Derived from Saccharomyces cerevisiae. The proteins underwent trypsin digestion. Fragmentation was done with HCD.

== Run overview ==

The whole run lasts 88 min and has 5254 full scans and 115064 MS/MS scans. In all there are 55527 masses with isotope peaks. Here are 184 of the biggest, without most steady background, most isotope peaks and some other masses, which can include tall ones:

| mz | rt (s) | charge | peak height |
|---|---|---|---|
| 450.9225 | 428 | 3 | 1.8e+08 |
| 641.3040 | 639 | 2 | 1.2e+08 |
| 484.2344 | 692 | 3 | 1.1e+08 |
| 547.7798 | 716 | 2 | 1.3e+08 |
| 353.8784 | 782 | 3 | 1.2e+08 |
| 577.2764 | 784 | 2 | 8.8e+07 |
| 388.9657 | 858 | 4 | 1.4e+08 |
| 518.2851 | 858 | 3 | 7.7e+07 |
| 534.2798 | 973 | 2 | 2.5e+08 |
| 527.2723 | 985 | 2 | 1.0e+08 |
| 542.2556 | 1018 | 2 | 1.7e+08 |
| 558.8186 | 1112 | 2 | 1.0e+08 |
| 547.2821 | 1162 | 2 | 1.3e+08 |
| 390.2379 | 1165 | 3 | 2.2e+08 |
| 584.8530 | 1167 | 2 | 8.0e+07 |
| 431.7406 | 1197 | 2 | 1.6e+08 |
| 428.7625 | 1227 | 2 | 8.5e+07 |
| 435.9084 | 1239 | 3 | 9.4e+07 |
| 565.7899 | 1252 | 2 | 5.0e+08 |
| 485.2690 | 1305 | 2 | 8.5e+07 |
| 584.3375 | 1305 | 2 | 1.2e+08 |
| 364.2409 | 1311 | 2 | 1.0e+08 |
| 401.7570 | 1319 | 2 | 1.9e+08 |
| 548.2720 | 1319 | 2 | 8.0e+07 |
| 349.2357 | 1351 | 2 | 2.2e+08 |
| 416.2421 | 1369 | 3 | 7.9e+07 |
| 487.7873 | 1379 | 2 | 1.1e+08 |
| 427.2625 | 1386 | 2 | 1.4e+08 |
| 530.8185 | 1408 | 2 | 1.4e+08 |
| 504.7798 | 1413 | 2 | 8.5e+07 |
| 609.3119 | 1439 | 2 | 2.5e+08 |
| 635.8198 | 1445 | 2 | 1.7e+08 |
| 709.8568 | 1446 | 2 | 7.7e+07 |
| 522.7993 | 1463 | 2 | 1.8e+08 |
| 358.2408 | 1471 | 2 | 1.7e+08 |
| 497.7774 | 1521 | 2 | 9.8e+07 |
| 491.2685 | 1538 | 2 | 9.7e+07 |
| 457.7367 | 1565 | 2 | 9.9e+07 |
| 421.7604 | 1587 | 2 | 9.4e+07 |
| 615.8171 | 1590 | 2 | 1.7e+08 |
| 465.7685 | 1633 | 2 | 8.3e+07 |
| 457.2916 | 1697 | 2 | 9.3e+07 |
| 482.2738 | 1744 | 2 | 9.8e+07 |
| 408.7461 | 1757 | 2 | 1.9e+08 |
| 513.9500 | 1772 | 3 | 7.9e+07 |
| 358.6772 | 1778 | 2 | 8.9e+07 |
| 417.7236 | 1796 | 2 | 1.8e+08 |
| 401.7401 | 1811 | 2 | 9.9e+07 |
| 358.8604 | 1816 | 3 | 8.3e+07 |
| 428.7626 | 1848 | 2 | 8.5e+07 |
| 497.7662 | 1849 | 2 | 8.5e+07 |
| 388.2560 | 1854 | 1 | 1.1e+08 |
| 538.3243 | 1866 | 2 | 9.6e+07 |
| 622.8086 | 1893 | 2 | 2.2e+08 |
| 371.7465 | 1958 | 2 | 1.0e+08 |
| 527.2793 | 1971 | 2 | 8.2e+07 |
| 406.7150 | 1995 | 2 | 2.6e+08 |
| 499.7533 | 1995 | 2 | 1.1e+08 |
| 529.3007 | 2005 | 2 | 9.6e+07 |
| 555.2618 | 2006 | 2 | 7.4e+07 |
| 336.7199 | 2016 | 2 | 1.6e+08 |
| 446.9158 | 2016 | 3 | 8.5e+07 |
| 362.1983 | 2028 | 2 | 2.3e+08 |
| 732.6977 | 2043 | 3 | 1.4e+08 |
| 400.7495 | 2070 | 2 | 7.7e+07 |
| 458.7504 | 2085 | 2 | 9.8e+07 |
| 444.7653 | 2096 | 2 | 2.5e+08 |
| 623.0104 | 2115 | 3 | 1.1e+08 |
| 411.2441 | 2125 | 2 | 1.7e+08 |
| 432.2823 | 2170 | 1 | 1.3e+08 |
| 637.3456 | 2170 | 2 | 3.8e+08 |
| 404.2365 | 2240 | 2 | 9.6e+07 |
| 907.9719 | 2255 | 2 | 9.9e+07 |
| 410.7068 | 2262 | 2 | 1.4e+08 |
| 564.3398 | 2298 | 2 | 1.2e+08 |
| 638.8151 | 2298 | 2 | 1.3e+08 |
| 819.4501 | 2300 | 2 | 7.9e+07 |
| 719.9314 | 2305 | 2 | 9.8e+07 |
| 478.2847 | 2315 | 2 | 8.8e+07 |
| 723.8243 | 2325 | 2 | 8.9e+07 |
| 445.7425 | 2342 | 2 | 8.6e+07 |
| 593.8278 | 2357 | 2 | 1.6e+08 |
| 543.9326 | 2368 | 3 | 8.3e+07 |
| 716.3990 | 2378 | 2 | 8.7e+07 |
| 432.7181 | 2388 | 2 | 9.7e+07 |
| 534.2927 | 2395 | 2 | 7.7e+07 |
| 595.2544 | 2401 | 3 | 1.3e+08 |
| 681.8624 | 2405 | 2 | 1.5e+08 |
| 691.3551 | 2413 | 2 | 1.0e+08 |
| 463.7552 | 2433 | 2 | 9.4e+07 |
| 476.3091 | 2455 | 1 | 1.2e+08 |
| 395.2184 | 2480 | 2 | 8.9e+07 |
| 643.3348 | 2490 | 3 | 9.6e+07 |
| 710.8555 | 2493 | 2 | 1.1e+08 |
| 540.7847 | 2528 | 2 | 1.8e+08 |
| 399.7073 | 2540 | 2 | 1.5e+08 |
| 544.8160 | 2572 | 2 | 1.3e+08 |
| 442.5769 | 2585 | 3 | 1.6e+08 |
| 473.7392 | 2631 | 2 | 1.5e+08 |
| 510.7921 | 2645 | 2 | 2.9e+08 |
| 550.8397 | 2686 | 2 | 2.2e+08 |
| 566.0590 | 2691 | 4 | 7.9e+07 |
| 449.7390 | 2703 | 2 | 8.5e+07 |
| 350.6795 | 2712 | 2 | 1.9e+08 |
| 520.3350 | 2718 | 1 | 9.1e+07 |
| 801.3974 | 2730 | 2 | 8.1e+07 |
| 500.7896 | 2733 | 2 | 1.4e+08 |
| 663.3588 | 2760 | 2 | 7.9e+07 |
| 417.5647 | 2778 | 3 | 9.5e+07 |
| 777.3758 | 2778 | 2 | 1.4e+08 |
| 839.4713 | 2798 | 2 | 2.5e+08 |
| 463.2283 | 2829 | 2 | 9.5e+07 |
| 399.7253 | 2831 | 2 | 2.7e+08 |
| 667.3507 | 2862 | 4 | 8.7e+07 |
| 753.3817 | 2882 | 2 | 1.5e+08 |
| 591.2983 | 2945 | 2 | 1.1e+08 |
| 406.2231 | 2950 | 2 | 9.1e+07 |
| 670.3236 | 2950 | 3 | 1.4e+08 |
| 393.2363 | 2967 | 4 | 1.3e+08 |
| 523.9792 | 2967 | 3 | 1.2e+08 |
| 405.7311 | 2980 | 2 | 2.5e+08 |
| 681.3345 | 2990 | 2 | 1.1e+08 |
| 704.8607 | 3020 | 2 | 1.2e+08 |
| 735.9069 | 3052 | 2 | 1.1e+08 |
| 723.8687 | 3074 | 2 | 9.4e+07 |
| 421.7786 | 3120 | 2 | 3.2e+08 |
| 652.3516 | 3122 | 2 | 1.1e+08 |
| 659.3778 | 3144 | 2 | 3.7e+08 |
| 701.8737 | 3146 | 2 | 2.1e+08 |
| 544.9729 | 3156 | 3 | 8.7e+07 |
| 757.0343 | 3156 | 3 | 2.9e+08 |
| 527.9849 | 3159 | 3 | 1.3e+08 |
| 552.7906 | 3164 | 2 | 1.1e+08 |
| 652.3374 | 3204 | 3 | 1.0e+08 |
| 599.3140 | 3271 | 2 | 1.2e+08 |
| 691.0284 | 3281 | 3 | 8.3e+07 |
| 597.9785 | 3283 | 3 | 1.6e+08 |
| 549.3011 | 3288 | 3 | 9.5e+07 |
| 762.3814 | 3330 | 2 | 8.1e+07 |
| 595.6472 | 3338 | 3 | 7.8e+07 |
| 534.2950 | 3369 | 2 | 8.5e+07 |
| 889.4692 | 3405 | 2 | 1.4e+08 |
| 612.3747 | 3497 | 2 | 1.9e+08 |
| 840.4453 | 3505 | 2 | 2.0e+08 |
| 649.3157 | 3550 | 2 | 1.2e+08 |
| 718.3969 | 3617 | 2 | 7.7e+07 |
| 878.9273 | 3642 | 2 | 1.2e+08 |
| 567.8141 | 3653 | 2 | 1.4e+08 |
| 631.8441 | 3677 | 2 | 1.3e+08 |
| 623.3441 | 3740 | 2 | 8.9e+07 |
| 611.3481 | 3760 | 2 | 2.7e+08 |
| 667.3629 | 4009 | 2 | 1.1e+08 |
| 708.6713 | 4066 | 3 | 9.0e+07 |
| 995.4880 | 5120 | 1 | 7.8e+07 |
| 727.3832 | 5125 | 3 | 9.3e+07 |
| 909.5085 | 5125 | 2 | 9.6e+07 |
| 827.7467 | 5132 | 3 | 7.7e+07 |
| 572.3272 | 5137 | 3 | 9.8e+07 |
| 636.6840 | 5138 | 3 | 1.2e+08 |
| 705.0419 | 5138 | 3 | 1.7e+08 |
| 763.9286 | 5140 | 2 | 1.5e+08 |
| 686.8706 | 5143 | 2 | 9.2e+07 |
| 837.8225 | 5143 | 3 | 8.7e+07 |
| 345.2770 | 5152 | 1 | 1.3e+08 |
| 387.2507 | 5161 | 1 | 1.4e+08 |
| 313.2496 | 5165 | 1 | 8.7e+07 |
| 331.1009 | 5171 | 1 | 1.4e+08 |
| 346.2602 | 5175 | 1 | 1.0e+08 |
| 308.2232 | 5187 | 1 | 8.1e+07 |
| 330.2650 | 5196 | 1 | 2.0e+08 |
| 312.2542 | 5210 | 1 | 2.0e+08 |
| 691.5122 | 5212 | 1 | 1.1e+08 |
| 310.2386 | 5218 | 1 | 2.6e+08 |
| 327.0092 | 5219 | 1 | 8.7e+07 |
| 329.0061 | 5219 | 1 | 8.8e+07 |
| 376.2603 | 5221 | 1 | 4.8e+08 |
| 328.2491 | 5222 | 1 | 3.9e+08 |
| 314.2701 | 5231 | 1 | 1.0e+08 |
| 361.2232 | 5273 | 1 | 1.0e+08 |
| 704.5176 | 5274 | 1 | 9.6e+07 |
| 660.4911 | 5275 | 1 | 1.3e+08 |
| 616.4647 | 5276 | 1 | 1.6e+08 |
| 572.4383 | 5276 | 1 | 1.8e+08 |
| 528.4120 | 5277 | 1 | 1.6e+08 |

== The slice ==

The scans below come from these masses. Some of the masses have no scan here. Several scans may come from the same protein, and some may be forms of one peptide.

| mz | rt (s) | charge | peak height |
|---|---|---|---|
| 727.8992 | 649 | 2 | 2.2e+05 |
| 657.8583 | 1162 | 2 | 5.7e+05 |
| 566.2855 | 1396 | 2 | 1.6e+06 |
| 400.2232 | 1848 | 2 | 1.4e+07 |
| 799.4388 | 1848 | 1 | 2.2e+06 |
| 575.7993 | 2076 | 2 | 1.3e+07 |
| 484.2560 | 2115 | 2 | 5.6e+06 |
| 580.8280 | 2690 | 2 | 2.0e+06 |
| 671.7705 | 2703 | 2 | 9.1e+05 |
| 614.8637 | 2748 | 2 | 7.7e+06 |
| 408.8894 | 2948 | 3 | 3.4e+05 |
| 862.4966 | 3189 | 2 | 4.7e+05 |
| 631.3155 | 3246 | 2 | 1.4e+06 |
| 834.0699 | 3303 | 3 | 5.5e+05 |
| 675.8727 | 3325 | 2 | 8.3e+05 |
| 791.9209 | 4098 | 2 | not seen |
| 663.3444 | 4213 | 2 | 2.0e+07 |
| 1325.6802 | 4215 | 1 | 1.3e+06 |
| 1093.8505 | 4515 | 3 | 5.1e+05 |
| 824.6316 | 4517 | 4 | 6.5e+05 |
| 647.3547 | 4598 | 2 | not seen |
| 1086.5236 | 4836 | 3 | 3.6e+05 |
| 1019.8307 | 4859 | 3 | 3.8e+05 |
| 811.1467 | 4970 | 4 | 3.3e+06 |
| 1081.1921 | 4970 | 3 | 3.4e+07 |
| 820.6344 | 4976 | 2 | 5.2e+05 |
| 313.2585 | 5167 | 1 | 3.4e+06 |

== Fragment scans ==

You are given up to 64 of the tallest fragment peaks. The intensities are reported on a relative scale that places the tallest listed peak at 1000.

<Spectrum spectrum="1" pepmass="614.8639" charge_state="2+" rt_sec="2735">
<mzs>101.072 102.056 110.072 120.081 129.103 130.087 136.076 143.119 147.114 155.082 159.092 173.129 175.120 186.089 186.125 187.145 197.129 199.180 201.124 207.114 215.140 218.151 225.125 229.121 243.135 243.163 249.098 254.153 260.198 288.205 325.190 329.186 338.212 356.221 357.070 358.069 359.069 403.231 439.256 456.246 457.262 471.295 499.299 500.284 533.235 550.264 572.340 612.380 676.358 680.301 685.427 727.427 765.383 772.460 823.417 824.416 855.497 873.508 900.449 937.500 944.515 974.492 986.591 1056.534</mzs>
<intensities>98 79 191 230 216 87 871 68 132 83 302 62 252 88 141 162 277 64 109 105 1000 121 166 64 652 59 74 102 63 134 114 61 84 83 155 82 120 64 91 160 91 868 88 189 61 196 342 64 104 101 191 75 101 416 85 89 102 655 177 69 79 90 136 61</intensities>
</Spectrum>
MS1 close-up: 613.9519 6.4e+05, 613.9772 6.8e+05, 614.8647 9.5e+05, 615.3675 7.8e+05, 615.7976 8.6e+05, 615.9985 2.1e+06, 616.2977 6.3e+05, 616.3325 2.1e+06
Fragment ions: 147.11 = y(1), 218.15 = y(2), 471.30 = y(5), 572.34 = y(6), 685.43 = y(7), 772.46 = y(8), 873.51 = y(9), 986.59 = y(10), 243.14 = b(2), 356.22 = b(3), 129.10 = y(1)-18, 130.09 = y(1)-17, 201.12 = y(2)-17, 225.13 = b(2)-18, 338.21 = b(3)-18, 439.26 = b(4)-18, 102.06 = a(1), 215.14 = a(2), 155.08 = PG internal, 254.15 = PGV internal, 325.19 = PGVA internal
Candidate peptides:
* ELITSLTPGVAK | very high, 99%
From: Non-selective voltage-gated ion channel 1 (POR1, P04840)

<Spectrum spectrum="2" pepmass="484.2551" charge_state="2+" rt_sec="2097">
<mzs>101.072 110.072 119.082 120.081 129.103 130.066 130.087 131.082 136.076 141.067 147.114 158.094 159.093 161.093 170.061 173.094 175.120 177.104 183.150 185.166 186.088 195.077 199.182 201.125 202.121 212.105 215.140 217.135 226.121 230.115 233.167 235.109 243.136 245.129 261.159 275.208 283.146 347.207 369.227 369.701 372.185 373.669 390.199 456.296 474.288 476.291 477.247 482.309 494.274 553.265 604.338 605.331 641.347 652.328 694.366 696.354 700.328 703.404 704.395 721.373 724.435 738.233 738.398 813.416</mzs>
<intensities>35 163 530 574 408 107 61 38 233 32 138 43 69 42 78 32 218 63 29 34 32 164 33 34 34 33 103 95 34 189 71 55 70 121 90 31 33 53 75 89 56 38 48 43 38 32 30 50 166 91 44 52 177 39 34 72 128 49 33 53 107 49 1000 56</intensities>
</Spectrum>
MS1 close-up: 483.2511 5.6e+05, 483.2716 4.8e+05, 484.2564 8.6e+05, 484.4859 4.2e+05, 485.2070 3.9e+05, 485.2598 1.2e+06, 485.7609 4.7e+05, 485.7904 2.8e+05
Fragment ions: 175.12 = y(1), 347.21 = y(3), 494.27 = y(4), 641.35 = y(5), 738.40 = y(6), 369.70 = y(6)^2+, 230.12 = b(2), 158.09 = y(1)-17, 477.25 = y(4)-17, 721.37 = y(6)-17, 212.11 = b(2)-18, 202.12 = a(2), 101.07 = Imm-Q, 120.08 = Imm-F
Candidate peptides:
* TQPFFTAR | very high, 99%
From: Non-selective voltage-gated ion channel 1 (POR1, P04840)

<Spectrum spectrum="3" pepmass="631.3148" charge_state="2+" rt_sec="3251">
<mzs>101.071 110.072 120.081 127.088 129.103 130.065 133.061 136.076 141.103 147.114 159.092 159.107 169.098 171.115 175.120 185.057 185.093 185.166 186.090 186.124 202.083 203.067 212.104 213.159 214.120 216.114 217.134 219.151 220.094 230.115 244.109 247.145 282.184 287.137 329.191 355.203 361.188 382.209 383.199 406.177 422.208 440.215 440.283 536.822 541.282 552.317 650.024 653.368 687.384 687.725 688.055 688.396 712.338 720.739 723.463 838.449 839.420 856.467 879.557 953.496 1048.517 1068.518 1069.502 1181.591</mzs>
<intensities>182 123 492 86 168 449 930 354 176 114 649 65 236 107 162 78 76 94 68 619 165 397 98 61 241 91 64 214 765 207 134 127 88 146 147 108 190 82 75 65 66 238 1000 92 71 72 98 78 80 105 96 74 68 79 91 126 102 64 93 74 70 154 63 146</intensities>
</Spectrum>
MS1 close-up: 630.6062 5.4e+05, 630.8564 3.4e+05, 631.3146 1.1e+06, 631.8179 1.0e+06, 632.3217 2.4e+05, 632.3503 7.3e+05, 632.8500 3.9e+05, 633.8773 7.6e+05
Fragment ions: 133.06 = y(1), 220.09 = y(2), 406.18 = y(3), 230.12 = b(2), 287.14 = b(3), 856.47 = b(9), 202.08 = y(2)-18, 203.07 = y(2)-17, 212.10 = b(2)-18, 382.21 = b(4)-18, 383.20 = b(4)-17, 440.22 = b(5)-17, 552.32 = b(6)-18, 653.37 = b(7)-18, 838.45 = b(9)-18, 839.42 = b(9)-17, 101.07 = a(1), 159.09 = Imm-W
Candidate peptides:
* QTGLGLTQGWSN | high, 90%
From: Non-selective voltage-gated ion channel 1 (POR1, P04840)

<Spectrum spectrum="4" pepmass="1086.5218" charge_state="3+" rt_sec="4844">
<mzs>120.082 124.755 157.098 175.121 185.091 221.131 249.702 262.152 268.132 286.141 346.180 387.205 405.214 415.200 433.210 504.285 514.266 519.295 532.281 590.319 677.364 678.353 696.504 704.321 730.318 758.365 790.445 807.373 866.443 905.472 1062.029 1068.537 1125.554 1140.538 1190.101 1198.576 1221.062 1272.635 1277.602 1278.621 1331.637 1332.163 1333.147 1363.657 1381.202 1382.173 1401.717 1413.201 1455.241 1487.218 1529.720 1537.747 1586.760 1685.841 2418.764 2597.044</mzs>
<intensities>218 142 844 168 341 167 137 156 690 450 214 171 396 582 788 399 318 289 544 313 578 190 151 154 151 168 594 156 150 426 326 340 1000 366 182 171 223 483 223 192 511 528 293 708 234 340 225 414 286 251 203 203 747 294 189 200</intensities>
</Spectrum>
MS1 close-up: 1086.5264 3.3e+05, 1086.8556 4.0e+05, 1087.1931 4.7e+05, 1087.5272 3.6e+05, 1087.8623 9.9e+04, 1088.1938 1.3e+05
Fragment ions: 175.12 = y(1), 262.15 = y(2), 519.30 = y(5), 590.32 = y(6), 677.36 = y(7), 790.45 = y(8), 905.47 = y(9), 1068.54 = y(10), 1125.55 = y(11), 1272.64 = y(12), 1529.72 = y(15), 1586.76 = y(16), 1685.84 = y(17), 1221.06 = y(24)^2+, 1277.60 = y(25)^2+, 1363.66 = y(27)^2+, 1413.20 = y(28)^2+, 185.09 = b(2), 286.14 = b(3), 433.21 = b(4), 532.28 = b(5), 704.32 = b(7), 730.32 = b(14)^2+, 387.21 = y(8)-17^2+, 268.13 = b(3)-18, 415.20 = b(4)-18, 514.27 = b(5)-18, 157.10 = a(2), 405.21 = a(4), 504.29 = a(5), 346.18 = PTF internal, 120.08 = Imm-F
Candidate peptides:
* SPTFVGDLTM[Oxidation]AHEGIVGGAEFGYDISAGSISR | very high, 99%
From: Non-selective voltage-gated ion channel 1 (POR1, P04840)

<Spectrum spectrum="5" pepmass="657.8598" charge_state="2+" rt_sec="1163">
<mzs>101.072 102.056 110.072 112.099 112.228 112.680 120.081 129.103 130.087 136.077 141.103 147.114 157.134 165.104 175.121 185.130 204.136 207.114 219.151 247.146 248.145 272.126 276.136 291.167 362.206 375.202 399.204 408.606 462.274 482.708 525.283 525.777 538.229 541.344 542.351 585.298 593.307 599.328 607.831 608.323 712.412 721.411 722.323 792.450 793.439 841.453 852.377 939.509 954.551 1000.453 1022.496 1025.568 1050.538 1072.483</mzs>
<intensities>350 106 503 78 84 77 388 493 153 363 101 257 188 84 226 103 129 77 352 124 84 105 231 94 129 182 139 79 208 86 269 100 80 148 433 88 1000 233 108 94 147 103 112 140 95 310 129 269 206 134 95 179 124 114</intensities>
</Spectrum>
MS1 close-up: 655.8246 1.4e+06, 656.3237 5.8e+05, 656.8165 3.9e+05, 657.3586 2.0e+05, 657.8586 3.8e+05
Fragment ions: 175.12 = y(1), 462.27 = y(4), 599.33 = y(5), 712.41 = y(6), 841.45 = y(7), 954.55 = y(8), 1025.57 = y(9), 272.13 = b(3)-18, 585.30 = b(6)-18, 102.06 = Imm-E, 110.07 = Imm-H
Candidate peptides:
* TSTALELHSTVR | very high, 98%
From: DNA mismatch repair protein MSH1, mitochondrial (MSH1, P25846)
Likely also present: VFQFAKPPHDK, 2+, precursor 657.35. Ions: 147.11 = y(1), 247.15 = b(2), 375.20 = b(3), 593.31 = b(5), 721.41 = b(6), 939.51 = y(8)

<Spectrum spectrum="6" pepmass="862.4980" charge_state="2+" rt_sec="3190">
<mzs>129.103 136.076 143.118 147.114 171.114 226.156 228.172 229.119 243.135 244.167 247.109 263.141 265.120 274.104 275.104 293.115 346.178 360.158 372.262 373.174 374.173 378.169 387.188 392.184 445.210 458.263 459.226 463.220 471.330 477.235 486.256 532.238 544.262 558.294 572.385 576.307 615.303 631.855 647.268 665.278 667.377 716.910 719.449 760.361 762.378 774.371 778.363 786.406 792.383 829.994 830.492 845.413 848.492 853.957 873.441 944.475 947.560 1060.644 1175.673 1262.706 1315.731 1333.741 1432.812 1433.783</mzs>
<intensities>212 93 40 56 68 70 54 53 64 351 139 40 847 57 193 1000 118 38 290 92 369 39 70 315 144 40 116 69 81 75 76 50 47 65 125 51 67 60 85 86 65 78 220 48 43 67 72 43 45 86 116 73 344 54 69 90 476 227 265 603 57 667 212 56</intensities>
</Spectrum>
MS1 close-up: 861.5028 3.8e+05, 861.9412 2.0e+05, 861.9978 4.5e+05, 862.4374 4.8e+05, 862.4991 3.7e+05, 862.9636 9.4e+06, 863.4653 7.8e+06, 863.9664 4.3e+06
Fragment ions: none made
Candidate peptides: no peptide assigned

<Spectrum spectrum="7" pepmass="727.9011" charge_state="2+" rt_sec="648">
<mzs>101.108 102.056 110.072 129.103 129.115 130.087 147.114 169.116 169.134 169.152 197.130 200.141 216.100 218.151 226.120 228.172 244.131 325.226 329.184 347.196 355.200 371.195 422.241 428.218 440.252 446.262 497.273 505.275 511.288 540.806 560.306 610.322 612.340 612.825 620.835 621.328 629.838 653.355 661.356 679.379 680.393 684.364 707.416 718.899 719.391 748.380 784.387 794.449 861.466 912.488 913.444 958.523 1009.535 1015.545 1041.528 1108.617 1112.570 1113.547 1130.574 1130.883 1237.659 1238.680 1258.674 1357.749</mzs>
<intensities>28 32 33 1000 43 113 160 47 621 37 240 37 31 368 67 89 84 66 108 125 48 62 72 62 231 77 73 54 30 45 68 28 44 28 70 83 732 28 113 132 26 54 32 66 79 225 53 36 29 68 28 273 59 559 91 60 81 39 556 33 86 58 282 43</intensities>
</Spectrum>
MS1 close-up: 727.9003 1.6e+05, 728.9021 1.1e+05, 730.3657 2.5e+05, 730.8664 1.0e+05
Fragment ions: 147.11 = y(1), 218.15 = y(2), 347.20 = y(3), 446.26 = y(4), 560.31 = y(5), 661.36 = y(6), 748.38 = y(7), 861.47 = y(8), 958.52 = y(9), 1015.55 = y(10), 1130.57 = y(11), 1258.67 = y(12), 629.84 = y(12)^2+, 1357.75 = y(13), 679.38 = y(13)^2+, 197.13 = b(2), 325.23 = b(3), 440.25 = b(4), 497.27 = b(5), 707.42 = b(7), 794.45 = b(8), 1009.54 = b(10), 505.28 = b(10)^2+, 1108.62 = b(11), 1237.66 = b(12), 129.10 = y(1)-18, 130.09 = y(1)-17, 200.14 = y(2)-18, 329.18 = y(3)-18, 1112.57 = y(11)-18, 1113.55 = y(11)-17, 620.84 = y(12)-18^2+, 621.33 = y(12)-17^2+, 422.24 = b(4)-18, 610.32 = b(12)-18^2+, 169.13 = a(2), 718.90 = precursor-18^2+, 719.39 = precursor-17^2+, 216.10 = TN internal, 228.17 = VK internal, 244.13 = KD internal, 355.20 = GPLS internal, 612.34 = PLSTNV internal, 101.11 = Imm-K, 102.06 = Imm-E
Candidate peptides:
* PVKDGPLSTNVEAK | very high, 99%
From: Non-selective voltage-gated ion channel 1 (POR1, P04840)

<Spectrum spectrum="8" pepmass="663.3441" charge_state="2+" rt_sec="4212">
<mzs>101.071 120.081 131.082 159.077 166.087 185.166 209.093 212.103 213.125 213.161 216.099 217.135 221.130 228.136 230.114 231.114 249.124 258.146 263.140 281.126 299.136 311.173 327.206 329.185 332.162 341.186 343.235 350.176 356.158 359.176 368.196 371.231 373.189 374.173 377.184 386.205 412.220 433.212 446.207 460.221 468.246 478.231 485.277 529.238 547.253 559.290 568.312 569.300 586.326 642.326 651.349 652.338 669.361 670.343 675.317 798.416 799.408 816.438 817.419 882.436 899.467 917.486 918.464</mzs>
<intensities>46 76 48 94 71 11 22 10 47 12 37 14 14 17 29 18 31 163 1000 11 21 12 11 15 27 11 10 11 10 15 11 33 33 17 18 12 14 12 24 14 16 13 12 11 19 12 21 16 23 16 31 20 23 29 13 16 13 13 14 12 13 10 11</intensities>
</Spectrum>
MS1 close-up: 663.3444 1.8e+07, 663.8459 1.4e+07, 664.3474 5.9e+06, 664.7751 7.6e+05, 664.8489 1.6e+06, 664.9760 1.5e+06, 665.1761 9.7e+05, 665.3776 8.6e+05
Fragment ions: 166.09 = y(1), 263.14 = y(2), 159.08 = b(2), 258.15 = b(3), 371.23 = b(4), 485.28 = b(5), 586.33 = b(6), 373.19 = y(3)-18, 374.17 = y(3)-17, 468.25 = b(5)-17, 568.31 = b(6)-18, 569.30 = b(6)-17, 669.36 = b(7)-18, 670.34 = b(7)-17, 817.42 = b(8)-17, 917.49 = b(9)-18, 918.46 = b(9)-17, 131.08 = a(2), 343.24 = a(4), 185.17 = VL-28 internal, 212.10 = TQ-18 internal, 213.16 = VL internal, 216.10 = NT internal, 221.13 = TF-28 internal, 228.14 = LN internal, 230.11 = TQ internal, 231.11 = TF-18 internal, 249.12 = TF internal, 311.17 = LNT-18 internal, 327.21 = VLN internal, 329.19 = LNT internal, 359.18 = FTQ-18 internal, 377.18 = FTQ internal, 478.23 = TFTQ internal, 101.07 = Imm-Q, 120.08 = Imm-F
Candidate peptides:
* SAVLNTTFTQPF | very high, 99%
From: Non-selective voltage-gated ion channel 1 (POR1, P04840)

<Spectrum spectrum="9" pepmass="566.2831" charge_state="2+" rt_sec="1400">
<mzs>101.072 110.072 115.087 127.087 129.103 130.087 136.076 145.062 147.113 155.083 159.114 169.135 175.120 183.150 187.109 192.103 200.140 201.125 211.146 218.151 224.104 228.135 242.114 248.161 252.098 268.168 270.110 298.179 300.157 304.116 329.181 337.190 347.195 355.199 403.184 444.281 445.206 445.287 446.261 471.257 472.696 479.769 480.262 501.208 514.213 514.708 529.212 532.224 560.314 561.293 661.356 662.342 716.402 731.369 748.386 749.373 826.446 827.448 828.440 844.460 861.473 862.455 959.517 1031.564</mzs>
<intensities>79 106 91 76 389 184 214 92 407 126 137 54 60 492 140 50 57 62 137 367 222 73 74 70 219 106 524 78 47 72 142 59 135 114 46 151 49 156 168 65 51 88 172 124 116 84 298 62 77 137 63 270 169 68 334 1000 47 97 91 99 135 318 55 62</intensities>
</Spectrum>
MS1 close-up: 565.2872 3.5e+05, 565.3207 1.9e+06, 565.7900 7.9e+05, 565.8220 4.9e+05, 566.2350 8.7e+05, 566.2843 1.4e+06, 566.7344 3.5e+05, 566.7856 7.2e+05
Compared with scan 7, the neutral mass is about 323.24 Da lighter. Recurring here: scan 7's y(1), y(2), y(3) and y(4).
Fragment ions: 147.11 = y(1), 218.15 = y(2), 347.20 = y(3), 446.26 = y(4), 561.29 = y(5), 662.34 = y(6), 749.37 = y(7), 862.46 = y(8), 959.52 = y(9), 480.26 = y(9)^2+, 270.11 = b(3), 129.10 = y(1)-18, 130.09 = y(1)-17, 200.14 = y(2)-18, 201.13 = y(2)-17, 329.18 = y(3)-18, 731.37 = y(7)-18, 844.46 = y(8)-18, 471.26 = y(9)-18^2+, 252.10 = b(3)-18, 145.06 = a(2), 242.11 = a(3), 127.09 = GP-28 internal, 155.08 = GP internal, 183.15 = PL-28 internal, 211.15 = PL internal, 268.17 = GPL internal, 298.18 = PLS internal, 300.16 = VEA internal, 304.12 = STN[Deamidated] internal, 355.20 = GPLS internal, 403.18 = STN[Deamidated]V internal
Candidate peptides:
* DGPLSTN[Deamidated]VEAK | very high, 98%
From: Non-selective voltage-gated ion channel 1 (POR1, P04840)

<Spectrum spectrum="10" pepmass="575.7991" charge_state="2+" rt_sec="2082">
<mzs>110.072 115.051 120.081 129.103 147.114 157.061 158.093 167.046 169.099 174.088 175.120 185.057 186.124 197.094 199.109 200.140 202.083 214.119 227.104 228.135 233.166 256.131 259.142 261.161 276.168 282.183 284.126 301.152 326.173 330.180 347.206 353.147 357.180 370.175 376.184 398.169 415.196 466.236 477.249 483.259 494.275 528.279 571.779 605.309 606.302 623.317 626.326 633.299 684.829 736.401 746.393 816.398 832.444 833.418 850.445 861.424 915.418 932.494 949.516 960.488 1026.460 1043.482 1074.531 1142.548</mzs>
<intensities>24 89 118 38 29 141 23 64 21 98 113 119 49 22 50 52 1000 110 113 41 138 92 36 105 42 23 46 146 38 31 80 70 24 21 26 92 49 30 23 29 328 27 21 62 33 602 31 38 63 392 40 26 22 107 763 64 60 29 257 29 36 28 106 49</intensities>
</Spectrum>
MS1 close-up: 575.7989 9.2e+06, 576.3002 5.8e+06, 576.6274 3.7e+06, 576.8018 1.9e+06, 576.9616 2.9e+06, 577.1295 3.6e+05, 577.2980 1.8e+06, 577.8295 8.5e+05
Fragment ions: 175.12 = y(1), 276.17 = y(2), 347.21 = y(3), 494.28 = y(4), 623.32 = y(5), 736.40 = y(6), 850.45 = y(7), 949.52 = y(8), 202.08 = b(2), 301.15 = b(3), 415.20 = b(4), 528.28 = b(5), 158.09 = y(1)-17, 259.14 = y(2)-17, 330.18 = y(3)-17, 477.25 = y(4)-17, 605.31 = y(5)-18, 832.44 = y(7)-18, 833.42 = y(7)-17, 932.49 = y(8)-17, 185.06 = b(2)-17, 284.13 = b(3)-17, 398.17 = b(4)-17, 174.09 = a(2), 186.12 = NV-28 internal, 200.14 = NI-28 internal, 214.12 = NV internal, 228.14 = NI internal, 357.18 = NIE internal, 120.08 = Imm-F
Candidate peptides:
* SNVNIEFATR | very high, 99%
From: Non-selective voltage-gated ion channel 1 (POR1, P04840)

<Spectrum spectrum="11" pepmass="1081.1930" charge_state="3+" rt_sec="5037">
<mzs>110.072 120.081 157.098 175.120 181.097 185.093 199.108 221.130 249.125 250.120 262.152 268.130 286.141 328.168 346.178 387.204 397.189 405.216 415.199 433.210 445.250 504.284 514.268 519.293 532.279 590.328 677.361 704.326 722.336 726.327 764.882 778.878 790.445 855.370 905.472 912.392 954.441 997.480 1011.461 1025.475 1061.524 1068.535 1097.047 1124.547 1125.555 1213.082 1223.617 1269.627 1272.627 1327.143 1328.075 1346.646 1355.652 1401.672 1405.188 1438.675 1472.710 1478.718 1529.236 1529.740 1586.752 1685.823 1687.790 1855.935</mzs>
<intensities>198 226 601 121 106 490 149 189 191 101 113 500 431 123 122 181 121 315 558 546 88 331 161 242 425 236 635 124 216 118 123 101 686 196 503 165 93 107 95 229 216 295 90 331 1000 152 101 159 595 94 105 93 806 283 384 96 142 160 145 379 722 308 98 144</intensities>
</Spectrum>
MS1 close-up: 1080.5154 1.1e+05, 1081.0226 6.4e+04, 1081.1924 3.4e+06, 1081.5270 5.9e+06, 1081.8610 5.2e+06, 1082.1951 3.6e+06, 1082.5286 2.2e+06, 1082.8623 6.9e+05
Against scan 4, the neutral mass is about 15.99 Da lighter. Recurring here: that scan's y(8), y(9), y(10), y(11), y(12), y(15), y(16) and y(17). Shifted by that mass, divided by the ion's charge: scan 4's b(14)^2+ to 722.34, y(24)^2+ to 1213.08, y(25)^2+ to 1269.63, y(27)^2+ to 1355.65, y(28)^2+ to 1405.19.
Fragment ions: 175.12 = y(1), 262.15 = y(2), 519.29 = y(5), 590.33 = y(6), 677.36 = y(7), 790.45 = y(8), 905.47 = y(9), 1068.54 = y(10), 1125.56 = y(11), 1272.63 = y(12), 1401.67 = y(13), 1472.71 = y(14), 1529.74 = y(15), 1586.75 = y(16), 1685.82 = y(17), 1855.94 = y(19), 1061.52 = y(21)^2+, 1097.05 = y(22)^2+, 1213.08 = y(24)^2+, 1269.63 = y(25)^2+, 1327.14 = y(26)^2+, 1355.65 = y(27)^2+, 1405.19 = y(28)^2+, 1478.72 = y(29)^2+, 1529.24 = y(30)^2+, 185.09 = b(2), 286.14 = b(3), 433.21 = b(4), 532.28 = b(5), 704.33 = b(7), 722.34 = b(14)^2+, 778.88 = b(15)^2+, 1346.65 = y(27)-18^2+, 268.13 = b(3)-18, 415.20 = b(4)-18, 514.27 = b(5)-18, 157.10 = a(2), 405.22 = a(4), 504.28 = a(5), 181.10 = PT-18 internal, 199.11 = PT internal, 221.13 = TF-28 internal, 249.13 = TF internal, 328.17 = PTF-18 internal, 346.18 = PTF internal, 445.25 = PTFV internal, 110.07 = Imm-H, 120.08 = Imm-F
Candidate peptides:
* SPTFVGDLTMAHEGIVGGAEFGYDISAGSISR | very high, 99%
From: Non-selective voltage-gated ion channel 1 (POR1, P04840)

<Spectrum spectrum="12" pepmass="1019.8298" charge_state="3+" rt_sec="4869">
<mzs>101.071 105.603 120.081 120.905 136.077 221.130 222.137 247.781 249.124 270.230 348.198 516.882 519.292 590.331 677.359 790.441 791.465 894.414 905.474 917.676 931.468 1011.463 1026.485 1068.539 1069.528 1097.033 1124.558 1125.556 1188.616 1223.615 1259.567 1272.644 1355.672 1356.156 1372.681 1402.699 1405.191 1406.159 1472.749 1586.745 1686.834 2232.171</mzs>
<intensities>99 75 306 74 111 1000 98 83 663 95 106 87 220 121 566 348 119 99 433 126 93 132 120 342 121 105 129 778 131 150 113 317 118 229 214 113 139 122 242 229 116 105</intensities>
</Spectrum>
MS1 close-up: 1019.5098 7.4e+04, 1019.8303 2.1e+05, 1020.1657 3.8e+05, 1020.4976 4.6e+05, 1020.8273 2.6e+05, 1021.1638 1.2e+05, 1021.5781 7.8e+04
Relative to scan 11, this peptide measures about 184.09 Da lighter. Recurring here: that scan's y(9), y(10), y(11), y(12), y(16), y(22)^2+, y(27)^2+ and y(28)^2+. Moved by the same mass: that scan's b(4) to 249.12 (b(2) here), b(5) to 348.20 (b(3) here).
Fragment ions: 519.29 = y(5), 590.33 = y(6), 677.36 = y(7), 790.44 = y(8), 905.47 = y(9), 1068.54 = y(10), 1125.56 = y(11), 1272.64 = y(12), 1586.75 = y(16), 1097.03 = y(22)^2+, 1355.67 = y(27)^2+, 1405.19 = y(28)^2+, 249.12 = b(2), 348.20 = b(3), 1259.57 = b(12), 1372.68 = b(13), 221.13 = a(2), 120.08 = Imm-F, 136.08 = Imm-Y
Candidate peptides:
* TFVGDLTMAHEGIVGGAEFGYDISAGSISR | high, 90%
From: Non-selective voltage-gated ion channel 1 (POR1, P04840)

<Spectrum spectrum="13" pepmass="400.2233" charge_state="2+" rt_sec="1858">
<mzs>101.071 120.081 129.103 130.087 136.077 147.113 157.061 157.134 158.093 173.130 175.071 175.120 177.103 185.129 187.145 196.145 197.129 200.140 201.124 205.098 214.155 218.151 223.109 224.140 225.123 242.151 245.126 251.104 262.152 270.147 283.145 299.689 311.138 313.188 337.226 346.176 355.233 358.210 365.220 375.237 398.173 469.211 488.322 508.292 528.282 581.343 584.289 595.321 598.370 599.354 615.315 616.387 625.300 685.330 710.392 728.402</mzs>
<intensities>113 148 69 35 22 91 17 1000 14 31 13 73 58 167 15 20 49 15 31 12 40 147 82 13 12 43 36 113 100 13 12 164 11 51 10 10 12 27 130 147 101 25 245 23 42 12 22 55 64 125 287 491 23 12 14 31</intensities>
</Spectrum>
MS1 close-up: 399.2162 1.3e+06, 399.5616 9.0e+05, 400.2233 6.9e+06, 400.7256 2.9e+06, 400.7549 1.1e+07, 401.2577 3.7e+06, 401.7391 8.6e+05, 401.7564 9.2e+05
Fragment ions: 147.11 = y(1), 218.15 = y(2), 365.22 = y(3), 528.28 = y(4), 615.32 = y(5), 728.40 = y(6), 185.13 = b(2), 129.10 = y(1)-18, 130.09 = y(1)-17, 200.14 = y(2)-18, 201.12 = y(2)-17, 710.39 = y(6)-18, 157.13 = a(2), 223.11 = SY-28 internal, 251.10 = SY internal, 283.15 = YF-28 internal, 311.14 = YF internal, 398.17 = SYF internal, 469.21 = SYFA internal, 120.08 = Imm-F, 136.08 = Imm-Y
Candidate peptides:
* ALSYFAK | high, 95%
From: Non-selective voltage-gated ion channel 1 (POR1, P04840)

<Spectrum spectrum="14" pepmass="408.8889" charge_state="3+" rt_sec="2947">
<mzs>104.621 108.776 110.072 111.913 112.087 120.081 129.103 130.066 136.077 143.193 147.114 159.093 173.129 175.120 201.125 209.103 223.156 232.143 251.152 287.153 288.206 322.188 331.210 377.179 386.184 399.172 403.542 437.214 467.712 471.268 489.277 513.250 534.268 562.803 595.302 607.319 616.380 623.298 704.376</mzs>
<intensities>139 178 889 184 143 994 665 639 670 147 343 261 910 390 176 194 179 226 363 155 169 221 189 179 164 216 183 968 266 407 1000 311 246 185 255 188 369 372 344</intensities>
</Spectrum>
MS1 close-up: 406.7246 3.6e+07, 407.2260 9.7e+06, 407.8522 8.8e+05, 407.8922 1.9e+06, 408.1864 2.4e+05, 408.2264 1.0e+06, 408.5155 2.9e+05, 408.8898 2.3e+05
Fragment ions: 175.12 = y(1), 232.14 = y(2), 331.21 = y(3), 489.28 = y(5), 251.15 = b(2), 322.19 = b(3), 437.21 = b(4), 623.30 = b(5), 471.27 = y(5)-18, 223.16 = a(2), 595.30 = a(5), 110.07 = Imm-H, 112.09 = Imm-R-17, 159.09 = Imm-W
Candidate peptides:
* HLADWLGTVGR | very high, 99%
From: Leucine aminopeptidase 2 (LAP2, Q10740)

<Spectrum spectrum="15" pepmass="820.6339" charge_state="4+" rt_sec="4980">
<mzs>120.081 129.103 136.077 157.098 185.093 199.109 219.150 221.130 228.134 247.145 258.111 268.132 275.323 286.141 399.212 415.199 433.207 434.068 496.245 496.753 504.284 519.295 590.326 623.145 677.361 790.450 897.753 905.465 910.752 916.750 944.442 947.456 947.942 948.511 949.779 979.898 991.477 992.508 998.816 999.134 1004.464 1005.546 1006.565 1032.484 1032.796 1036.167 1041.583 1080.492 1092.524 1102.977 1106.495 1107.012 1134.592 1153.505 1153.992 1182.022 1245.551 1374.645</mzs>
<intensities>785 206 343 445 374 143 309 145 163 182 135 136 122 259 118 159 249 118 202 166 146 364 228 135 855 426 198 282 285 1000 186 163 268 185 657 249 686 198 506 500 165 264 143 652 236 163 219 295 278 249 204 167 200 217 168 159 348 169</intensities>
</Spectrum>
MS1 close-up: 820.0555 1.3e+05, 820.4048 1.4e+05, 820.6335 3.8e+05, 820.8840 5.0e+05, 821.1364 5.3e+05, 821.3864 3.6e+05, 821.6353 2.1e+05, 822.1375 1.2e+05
Fragment ions: 519.30 = y(5), 590.33 = y(6), 677.36 = y(7), 790.45 = y(8), 905.47 = y(9), 947.46 = y(19)^2+, 1080.49 = y(21)^2+, 897.75 = y(26)^3+, 1374.65 = y(27)^2+, 916.75 = y(27)^3+, 949.78 = y(28)^3+, 998.82 = y(29)^3+, 1032.48 = y(30)^3+, 185.09 = b(2), 286.14 = b(3), 433.21 = b(4), 1004.46 = b(20)^2+, 1106.50 = b(22)^2+, 1245.55 = b(24)^2+, 1107.01 = y(22)-18^2+, 268.13 = b(3)-18, 415.20 = b(4)-18, 157.10 = a(2), 199.11 = PT internal, 219.15 = FV-28 internal, 247.15 = FV internal, 120.08 = Imm-F, 136.08 = Imm-Y
Candidate peptides:
* SPTFVGDLTMAHEGIVGGAEFGYDISAGSISR and a potassium ion in place of a proton (+37.956 Da), position not fixed by the fragments | low, 40%
From: Non-selective voltage-gated ion channel 1 (POR1, P04840), if the peptide is right

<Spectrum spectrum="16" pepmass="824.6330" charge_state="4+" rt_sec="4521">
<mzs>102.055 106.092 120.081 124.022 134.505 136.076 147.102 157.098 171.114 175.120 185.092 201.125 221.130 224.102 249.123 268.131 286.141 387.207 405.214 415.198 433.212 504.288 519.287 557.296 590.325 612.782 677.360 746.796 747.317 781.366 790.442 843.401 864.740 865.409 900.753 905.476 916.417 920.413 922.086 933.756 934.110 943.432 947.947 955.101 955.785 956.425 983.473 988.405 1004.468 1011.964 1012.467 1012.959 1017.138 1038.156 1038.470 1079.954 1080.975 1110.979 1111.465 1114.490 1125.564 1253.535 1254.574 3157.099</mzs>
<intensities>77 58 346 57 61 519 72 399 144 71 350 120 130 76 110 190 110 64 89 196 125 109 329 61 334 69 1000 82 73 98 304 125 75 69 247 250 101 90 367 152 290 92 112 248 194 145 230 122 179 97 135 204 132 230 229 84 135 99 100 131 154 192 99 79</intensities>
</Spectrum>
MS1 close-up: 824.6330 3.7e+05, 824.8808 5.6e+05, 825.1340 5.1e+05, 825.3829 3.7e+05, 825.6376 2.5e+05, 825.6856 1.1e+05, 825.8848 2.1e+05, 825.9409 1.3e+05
Fragment ions: 175.12 = y(1), 519.29 = y(5), 590.33 = y(6), 677.36 = y(7), 790.44 = y(8), 905.48 = y(9), 1125.56 = y(11), 843.40 = y(17)^2+, 1011.96 = y(20)^2+, 864.74 = y(25)^3+, 922.09 = y(27)^3+, 955.10 = y(28)^3+, 185.09 = b(2), 286.14 = b(3), 433.21 = b(4), 1114.49 = b(22)^2+, 1253.54 = b(24)^2+, 387.21 = y(8)-17^2+, 268.13 = b(3)-18, 415.20 = b(4)-18, 157.10 = a(2), 405.21 = a(4), 171.11 = GI internal, 201.13 = IS internal, 221.13 = TF-28 internal, 249.12 = TF internal, 102.06 = Imm-E, 120.08 = Imm-F, 136.08 = Imm-Y, 1012.47 = y(20)^2+ M+1, 1012.96 = y(20)^2+ M+2
Candidate peptides:
* SPTFVGDLTM[Oxidation]AHEGIVGGAEFGYDISAGSISR and a calcium ion in place of two protons (+37.947 Da), position not fixed by the fragments | low, 40%
From: Non-selective voltage-gated ion channel 1 (POR1, P04840), if the peptide is right

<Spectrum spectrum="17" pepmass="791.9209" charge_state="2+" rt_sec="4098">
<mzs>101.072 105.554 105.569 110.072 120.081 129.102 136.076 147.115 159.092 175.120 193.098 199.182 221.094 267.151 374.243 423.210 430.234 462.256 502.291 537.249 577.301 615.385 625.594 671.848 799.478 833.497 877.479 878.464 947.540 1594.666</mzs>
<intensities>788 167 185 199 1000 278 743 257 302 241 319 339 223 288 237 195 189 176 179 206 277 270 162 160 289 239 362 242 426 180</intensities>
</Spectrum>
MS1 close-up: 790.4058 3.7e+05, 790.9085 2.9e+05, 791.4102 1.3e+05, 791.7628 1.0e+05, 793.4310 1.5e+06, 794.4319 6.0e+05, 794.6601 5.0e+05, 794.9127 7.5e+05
Fragment ions: 147.12 = y(1), 374.24 = y(4), 615.39 = y(6), 833.50 = y(8), 947.54 = y(9), 423.21 = b(3), 537.25 = b(4), 129.10 = y(1)-18, 267.15 = a(2), 101.07 = Imm-Q, 120.08 = Imm-F
Candidate peptides:
* FFQNVNAFLQVGAK | high, 90%
From: Non-selective voltage-gated ion channel 1 (POR1, P04840)

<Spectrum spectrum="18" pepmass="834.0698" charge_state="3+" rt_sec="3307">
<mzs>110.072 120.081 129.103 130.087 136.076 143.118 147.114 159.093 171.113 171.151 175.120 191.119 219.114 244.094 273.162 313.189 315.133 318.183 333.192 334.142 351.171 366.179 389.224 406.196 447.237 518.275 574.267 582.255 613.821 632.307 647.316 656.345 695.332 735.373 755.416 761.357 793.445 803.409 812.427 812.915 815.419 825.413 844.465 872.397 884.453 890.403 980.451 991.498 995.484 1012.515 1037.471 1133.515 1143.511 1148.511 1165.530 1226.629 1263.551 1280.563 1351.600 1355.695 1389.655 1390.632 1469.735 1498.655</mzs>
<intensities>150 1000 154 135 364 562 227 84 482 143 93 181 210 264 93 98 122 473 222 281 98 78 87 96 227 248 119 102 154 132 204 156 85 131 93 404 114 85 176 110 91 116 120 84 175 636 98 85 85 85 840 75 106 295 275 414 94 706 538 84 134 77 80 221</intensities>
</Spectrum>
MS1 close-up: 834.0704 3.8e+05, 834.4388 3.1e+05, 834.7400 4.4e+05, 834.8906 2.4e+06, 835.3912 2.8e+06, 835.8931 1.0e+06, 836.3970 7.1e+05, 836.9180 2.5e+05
Fragment ions: 147.11 = y(1), 406.20 = y(4), 656.35 = y(6), 755.42 = y(7), 884.45 = y(8), 1012.52 = y(9), 582.26 = b(5), 695.33 = b(6), 129.10 = y(1)-18, 130.09 = y(1)-17, 273.16 = y(3)-18, 995.48 = y(9)-17, 980.45 = b(9)-18, 1143.51 = b(10)-18, 110.07 = Imm-H, 136.08 = Imm-Y
Candidate peptides:
* SDELHLDTSYLDVQEVHIDGSK | high, 90%
From: Leucine aminopeptidase 2 (LAP2, Q10740)

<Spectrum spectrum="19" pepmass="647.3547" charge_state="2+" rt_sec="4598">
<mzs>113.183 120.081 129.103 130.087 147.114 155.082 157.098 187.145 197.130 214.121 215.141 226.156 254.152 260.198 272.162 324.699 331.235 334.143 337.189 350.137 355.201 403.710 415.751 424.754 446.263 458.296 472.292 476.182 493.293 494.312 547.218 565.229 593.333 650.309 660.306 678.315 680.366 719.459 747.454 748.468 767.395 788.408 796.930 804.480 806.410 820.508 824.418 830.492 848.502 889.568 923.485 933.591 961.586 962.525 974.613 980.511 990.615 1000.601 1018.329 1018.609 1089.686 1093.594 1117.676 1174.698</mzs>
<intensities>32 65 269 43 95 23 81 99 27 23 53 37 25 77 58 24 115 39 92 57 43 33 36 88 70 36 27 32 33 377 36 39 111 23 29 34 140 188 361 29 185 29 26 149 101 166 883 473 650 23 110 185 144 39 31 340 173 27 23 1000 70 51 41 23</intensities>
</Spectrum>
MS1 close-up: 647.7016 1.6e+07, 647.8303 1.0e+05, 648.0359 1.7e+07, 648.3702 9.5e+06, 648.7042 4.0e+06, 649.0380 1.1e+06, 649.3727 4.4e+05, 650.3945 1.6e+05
Fragment ions: 147.11 = y(1), 260.20 = y(2), 331.24 = y(3), 446.26 = y(4), 593.33 = y(5), 680.37 = y(6), 767.40 = y(7), 824.42 = y(8), 923.49 = y(9), 980.51 = y(10), 1093.59 = y(11), 129.10 = y(1)-18, 130.09 = y(1)-17, 806.41 = y(8)-18, 403.71 = y(8)-18^2+, 214.12 = GVG internal, 254.15 = TLG-18 internal, 272.16 = TLG internal, 334.14 = FDA internal, 350.14 = SFD internal, 120.08 = Imm-F
Candidate peptides:
* VTLGVGSSFDALK | high, 90%
From: Non-selective voltage-gated ion channel 1 (POR1, P04840)

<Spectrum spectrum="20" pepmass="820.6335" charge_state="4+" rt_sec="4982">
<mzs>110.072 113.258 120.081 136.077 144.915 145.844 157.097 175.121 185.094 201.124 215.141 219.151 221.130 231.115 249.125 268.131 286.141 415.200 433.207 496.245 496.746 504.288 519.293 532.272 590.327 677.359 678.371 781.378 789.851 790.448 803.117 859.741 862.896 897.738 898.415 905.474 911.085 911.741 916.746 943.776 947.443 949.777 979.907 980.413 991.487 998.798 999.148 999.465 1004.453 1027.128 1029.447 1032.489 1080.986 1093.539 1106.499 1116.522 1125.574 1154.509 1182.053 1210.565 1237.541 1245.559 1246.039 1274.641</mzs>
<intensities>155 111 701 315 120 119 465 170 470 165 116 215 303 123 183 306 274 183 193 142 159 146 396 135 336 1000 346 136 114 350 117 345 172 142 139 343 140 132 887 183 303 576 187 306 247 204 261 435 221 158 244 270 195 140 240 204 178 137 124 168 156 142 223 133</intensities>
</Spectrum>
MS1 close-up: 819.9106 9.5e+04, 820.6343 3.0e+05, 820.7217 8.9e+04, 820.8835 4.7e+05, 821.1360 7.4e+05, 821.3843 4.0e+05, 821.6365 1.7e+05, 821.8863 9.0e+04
Fragment ions: 175.12 = y(1), 519.29 = y(5), 590.33 = y(6), 677.36 = y(7), 790.45 = y(8), 905.47 = y(9), 1125.57 = y(11), 947.44 = y(19)^2+, 897.74 = y(26)^3+, 916.75 = y(27)^3+, 949.78 = y(28)^3+, 998.80 = y(29)^3+, 1032.49 = y(30)^3+, 185.09 = b(2), 286.14 = b(3), 433.21 = b(4), 532.27 = b(5), 1004.45 = b(20)^2+, 1106.50 = b(22)^2+, 1245.56 = b(24)^2+, 268.13 = b(3)-18, 415.20 = b(4)-18, 157.10 = a(2), 504.29 = a(5), 201.12 = IS internal, 215.14 = LT internal, 221.13 = TF-28 internal, 231.12 = TF-18 internal, 249.13 = TF internal, 110.07 = Imm-H, 120.08 = Imm-F, 136.08 = Imm-Y
Candidate peptides:
* SPTFVGDLTMAHEGIVGGAEFGYDISAGSISR plus a calcium ion in place of two protons (+37.947 Da), site not determined | low, 40%
From: Non-selective voltage-gated ion channel 1 (POR1, P04840), if the peptide is right

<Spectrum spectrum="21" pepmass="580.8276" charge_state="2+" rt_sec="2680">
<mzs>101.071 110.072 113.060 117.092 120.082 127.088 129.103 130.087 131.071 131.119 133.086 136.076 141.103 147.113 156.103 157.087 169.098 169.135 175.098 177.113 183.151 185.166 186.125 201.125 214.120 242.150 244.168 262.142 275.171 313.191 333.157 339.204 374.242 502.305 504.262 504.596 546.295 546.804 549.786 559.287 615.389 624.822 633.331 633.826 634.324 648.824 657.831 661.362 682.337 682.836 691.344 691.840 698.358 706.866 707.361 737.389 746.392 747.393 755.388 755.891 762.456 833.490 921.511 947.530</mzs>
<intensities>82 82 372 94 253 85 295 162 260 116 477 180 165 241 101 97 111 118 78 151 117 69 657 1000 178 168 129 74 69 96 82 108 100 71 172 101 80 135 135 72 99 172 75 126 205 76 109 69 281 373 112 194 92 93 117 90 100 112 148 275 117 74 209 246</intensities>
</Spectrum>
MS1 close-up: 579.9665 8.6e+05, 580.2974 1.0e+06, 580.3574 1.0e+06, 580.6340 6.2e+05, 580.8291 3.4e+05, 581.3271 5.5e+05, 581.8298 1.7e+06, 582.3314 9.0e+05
Relative to scan 17, this peptide measures about 422.19 Da lighter. The peaks in common include that scan's y(1), y(4), y(6), y(8) and y(9).
Fragment ions: 147.11 = y(1), 275.17 = y(3), 374.24 = y(4), 502.31 = y(5), 615.39 = y(6), 762.46 = y(7), 833.49 = y(8), 947.53 = y(9), 214.12 = b(2), 129.10 = y(1)-18, 130.09 = y(1)-17, 201.13 = y(2)-17, 186.13 = a(2), 333.16 = NAF internal, 101.07 = Imm-Q, 120.08 = Imm-F
Candidate peptides:
* NVNAFLQVGAK | very high, 99%
From: Non-selective voltage-gated ion channel 1 (POR1, P04840)

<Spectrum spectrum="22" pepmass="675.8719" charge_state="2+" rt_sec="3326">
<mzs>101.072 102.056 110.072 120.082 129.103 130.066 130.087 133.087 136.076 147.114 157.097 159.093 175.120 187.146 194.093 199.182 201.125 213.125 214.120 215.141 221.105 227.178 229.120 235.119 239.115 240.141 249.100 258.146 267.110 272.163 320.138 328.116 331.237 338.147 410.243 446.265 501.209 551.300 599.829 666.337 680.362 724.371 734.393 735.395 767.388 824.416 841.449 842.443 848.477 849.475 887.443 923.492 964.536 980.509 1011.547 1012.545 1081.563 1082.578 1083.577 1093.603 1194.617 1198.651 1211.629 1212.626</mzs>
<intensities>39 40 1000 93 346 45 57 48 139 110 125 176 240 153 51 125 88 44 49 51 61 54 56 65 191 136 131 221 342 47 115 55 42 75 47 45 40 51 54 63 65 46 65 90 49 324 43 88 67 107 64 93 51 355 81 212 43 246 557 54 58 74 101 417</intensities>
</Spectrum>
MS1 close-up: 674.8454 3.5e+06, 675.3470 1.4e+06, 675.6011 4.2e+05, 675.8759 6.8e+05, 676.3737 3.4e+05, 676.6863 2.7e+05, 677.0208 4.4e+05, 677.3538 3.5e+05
Relative to scan 19, the neutral mass is about 57.03 Da heavier. Recurring here: that scan's y(3), y(4), y(6), y(7), y(8), y(9), y(10) and y(11).
Fragment ions: 147.11 = y(1), 331.24 = y(3), 446.27 = y(4), 680.36 = y(6), 767.39 = y(7), 824.42 = y(8), 923.49 = y(9), 980.51 = y(10), 1093.60 = y(11), 1194.62 = y(12), 157.10 = b(2), 258.15 = b(3), 130.09 = y(1)-17, 410.24 = b(5)-18, 129.10 = a(2), 214.12 = GVG internal, 272.16 = TLG internal, 120.08 = Imm-F
Candidate peptides:
* GVTLGVGSSFDALK | very high, 99%
From: Non-selective voltage-gated ion channel 1 (POR1, P04840)

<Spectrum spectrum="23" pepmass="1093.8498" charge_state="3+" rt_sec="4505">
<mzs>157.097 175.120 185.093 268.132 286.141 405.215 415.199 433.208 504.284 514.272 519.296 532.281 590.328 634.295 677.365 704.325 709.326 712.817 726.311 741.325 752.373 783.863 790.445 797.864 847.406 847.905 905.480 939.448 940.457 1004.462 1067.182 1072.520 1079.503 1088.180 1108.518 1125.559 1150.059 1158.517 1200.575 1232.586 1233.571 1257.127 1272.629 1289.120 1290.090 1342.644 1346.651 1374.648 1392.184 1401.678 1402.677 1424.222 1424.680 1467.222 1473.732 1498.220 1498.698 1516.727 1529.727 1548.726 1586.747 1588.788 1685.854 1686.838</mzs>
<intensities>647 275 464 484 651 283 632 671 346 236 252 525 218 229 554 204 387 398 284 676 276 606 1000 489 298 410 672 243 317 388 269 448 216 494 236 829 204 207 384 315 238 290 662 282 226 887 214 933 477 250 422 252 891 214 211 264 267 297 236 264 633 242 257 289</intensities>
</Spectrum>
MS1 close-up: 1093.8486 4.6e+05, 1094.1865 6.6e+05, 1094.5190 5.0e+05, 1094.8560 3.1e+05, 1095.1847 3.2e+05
Compared with scan 4, this peptide measures about 21.98 Da heavier. Shared peaks include scan 4's y(7), y(8), y(9), y(11), y(12), y(15), y(16) and y(17). Shifted by that mass, divided by the ion's charge: scan 4's b(7) to 726.31, b(14)^2+ to 741.33, y(27)^2+ to 1374.65.
Fragment ions: 175.12 = y(1), 519.30 = y(5), 590.33 = y(6), 677.37 = y(7), 790.45 = y(8), 905.48 = y(9), 1125.56 = y(11), 1272.63 = y(12), 1401.68 = y(13), 1529.73 = y(15), 1586.75 = y(16), 1685.85 = y(17), 1374.65 = y(27)^2+, 185.09 = b(2), 286.14 = b(3), 433.21 = b(4), 532.28 = b(5), 726.31 = b(7), 940.46 = b(9), 1158.52 = b(11), 712.82 = b(13)^2+, 741.33 = b(14)^2+, 797.86 = b(15)^2+, 847.41 = b(16)^2+, 1004.46 = b(20)^2+, 1108.52 = y(11)-17, 1342.64 = y(27)-64^2+, 268.13 = b(3)-18, 415.20 = b(4)-18, 514.27 = b(5)-18, 157.10 = a(2), 405.22 = a(4), 504.28 = a(5), 1072.52 = precursor-64^3+, 1088.18 = precursor-17^3+, 847.91 = b(16)^2+ M+1, 1402.68 = y(13) M+1
Candidate peptides:
* SPTFVGDLTM[Oxidation]AHEGIVGGAEFGYDISAGSISR + a sodium ion in place of a proton (+21.982 Da) (site open) | high, 90%
From: Non-selective voltage-gated ion channel 1 (POR1, P04840)

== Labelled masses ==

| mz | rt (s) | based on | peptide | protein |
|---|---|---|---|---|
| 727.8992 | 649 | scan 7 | PVKDGPLSTNVEAK | POR1 |
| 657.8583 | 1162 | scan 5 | TSTALELHSTVR | MSH1 |
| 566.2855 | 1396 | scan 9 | DGPLSTN[Deamidated]VEAK | POR1 |
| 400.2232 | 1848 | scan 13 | ALSYFAK | POR1 |
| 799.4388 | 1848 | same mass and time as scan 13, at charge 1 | ALSYFAK | POR1 |
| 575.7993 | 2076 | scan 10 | SNVNIEFATR | POR1 |
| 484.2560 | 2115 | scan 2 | TQPFFTAR | POR1 |
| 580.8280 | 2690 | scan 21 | NVNAFLQVGAK | POR1 |
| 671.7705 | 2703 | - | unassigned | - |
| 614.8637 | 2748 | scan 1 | ELITSLTPGVAK | POR1 |
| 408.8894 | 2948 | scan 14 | HLADWLGTVGR | LAP2 |
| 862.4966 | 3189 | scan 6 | unassigned | - |
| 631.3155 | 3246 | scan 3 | QTGLGLTQGWSN | POR1 |
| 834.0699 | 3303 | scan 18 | SDELHLDTSYLDVQEVHIDGSK | LAP2 |
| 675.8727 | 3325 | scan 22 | GVTLGVGSSFDALK | POR1 |
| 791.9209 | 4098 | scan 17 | FFQNVNAFLQVGAK | POR1 |
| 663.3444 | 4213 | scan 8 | SAVLNTTFTQPF | POR1 |
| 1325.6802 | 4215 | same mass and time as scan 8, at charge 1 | SAVLNTTFTQPF | POR1 |
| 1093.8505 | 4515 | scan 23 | SPTFVGDLTM[Oxidation]AHEGIVGGAEFGYDISAGSISR + a sodium ion in place of a proton (+21.982 Da) (site open) | POR1 |
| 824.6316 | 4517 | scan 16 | SPTFVGDLTM[Oxidation]AHEGIVGGAEFGYDISAGSISR, carrying a calcium ion in place of two protons (+37.947 Da) at an undetermined site (only a guess) | POR1, if the peptide is right |
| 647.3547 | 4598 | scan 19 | VTLGVGSSFDALK | POR1 |
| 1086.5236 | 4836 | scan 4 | SPTFVGDLTM[Oxidation]AHEGIVGGAEFGYDISAGSISR | POR1 |
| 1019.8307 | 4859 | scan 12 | TFVGDLTMAHEGIVGGAEFGYDISAGSISR | POR1 |
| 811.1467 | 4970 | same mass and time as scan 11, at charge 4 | SPTFVGDLTMAHEGIVGGAEFGYDISAGSISR | POR1 |
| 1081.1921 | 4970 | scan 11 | SPTFVGDLTMAHEGIVGGAEFGYDISAGSISR | POR1 |
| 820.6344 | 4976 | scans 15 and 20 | SPTFVGDLTMAHEGIVGGAEFGYDISAGSISR and a potassium ion in place of a proton (+37.956 Da), position not fixed by the fragments (only a guess) | POR1, if the peptide is right |
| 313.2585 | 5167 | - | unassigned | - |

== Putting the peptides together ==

- Scans 1, 2, 3, 4, 7, 8, 9, 10, 11, 12, 13, 17, 19, 21, 22 and 23: 14 peptides of Non-selective voltage-gated ion channel 1 (POR1, P04840). These scans cover residues 48-61, 66-77, 97-124, 133-164, 168-174, 192-205, 215-224 and 254-267 of its 283 residues. Scans 15, 16 and 20 may belong here too.
- Scans 14 and 18: 2 peptides of Leucine aminopeptidase 2 (LAP2, Q10740). These scans cover residues 103-124 and 617-627 of its 671 residues.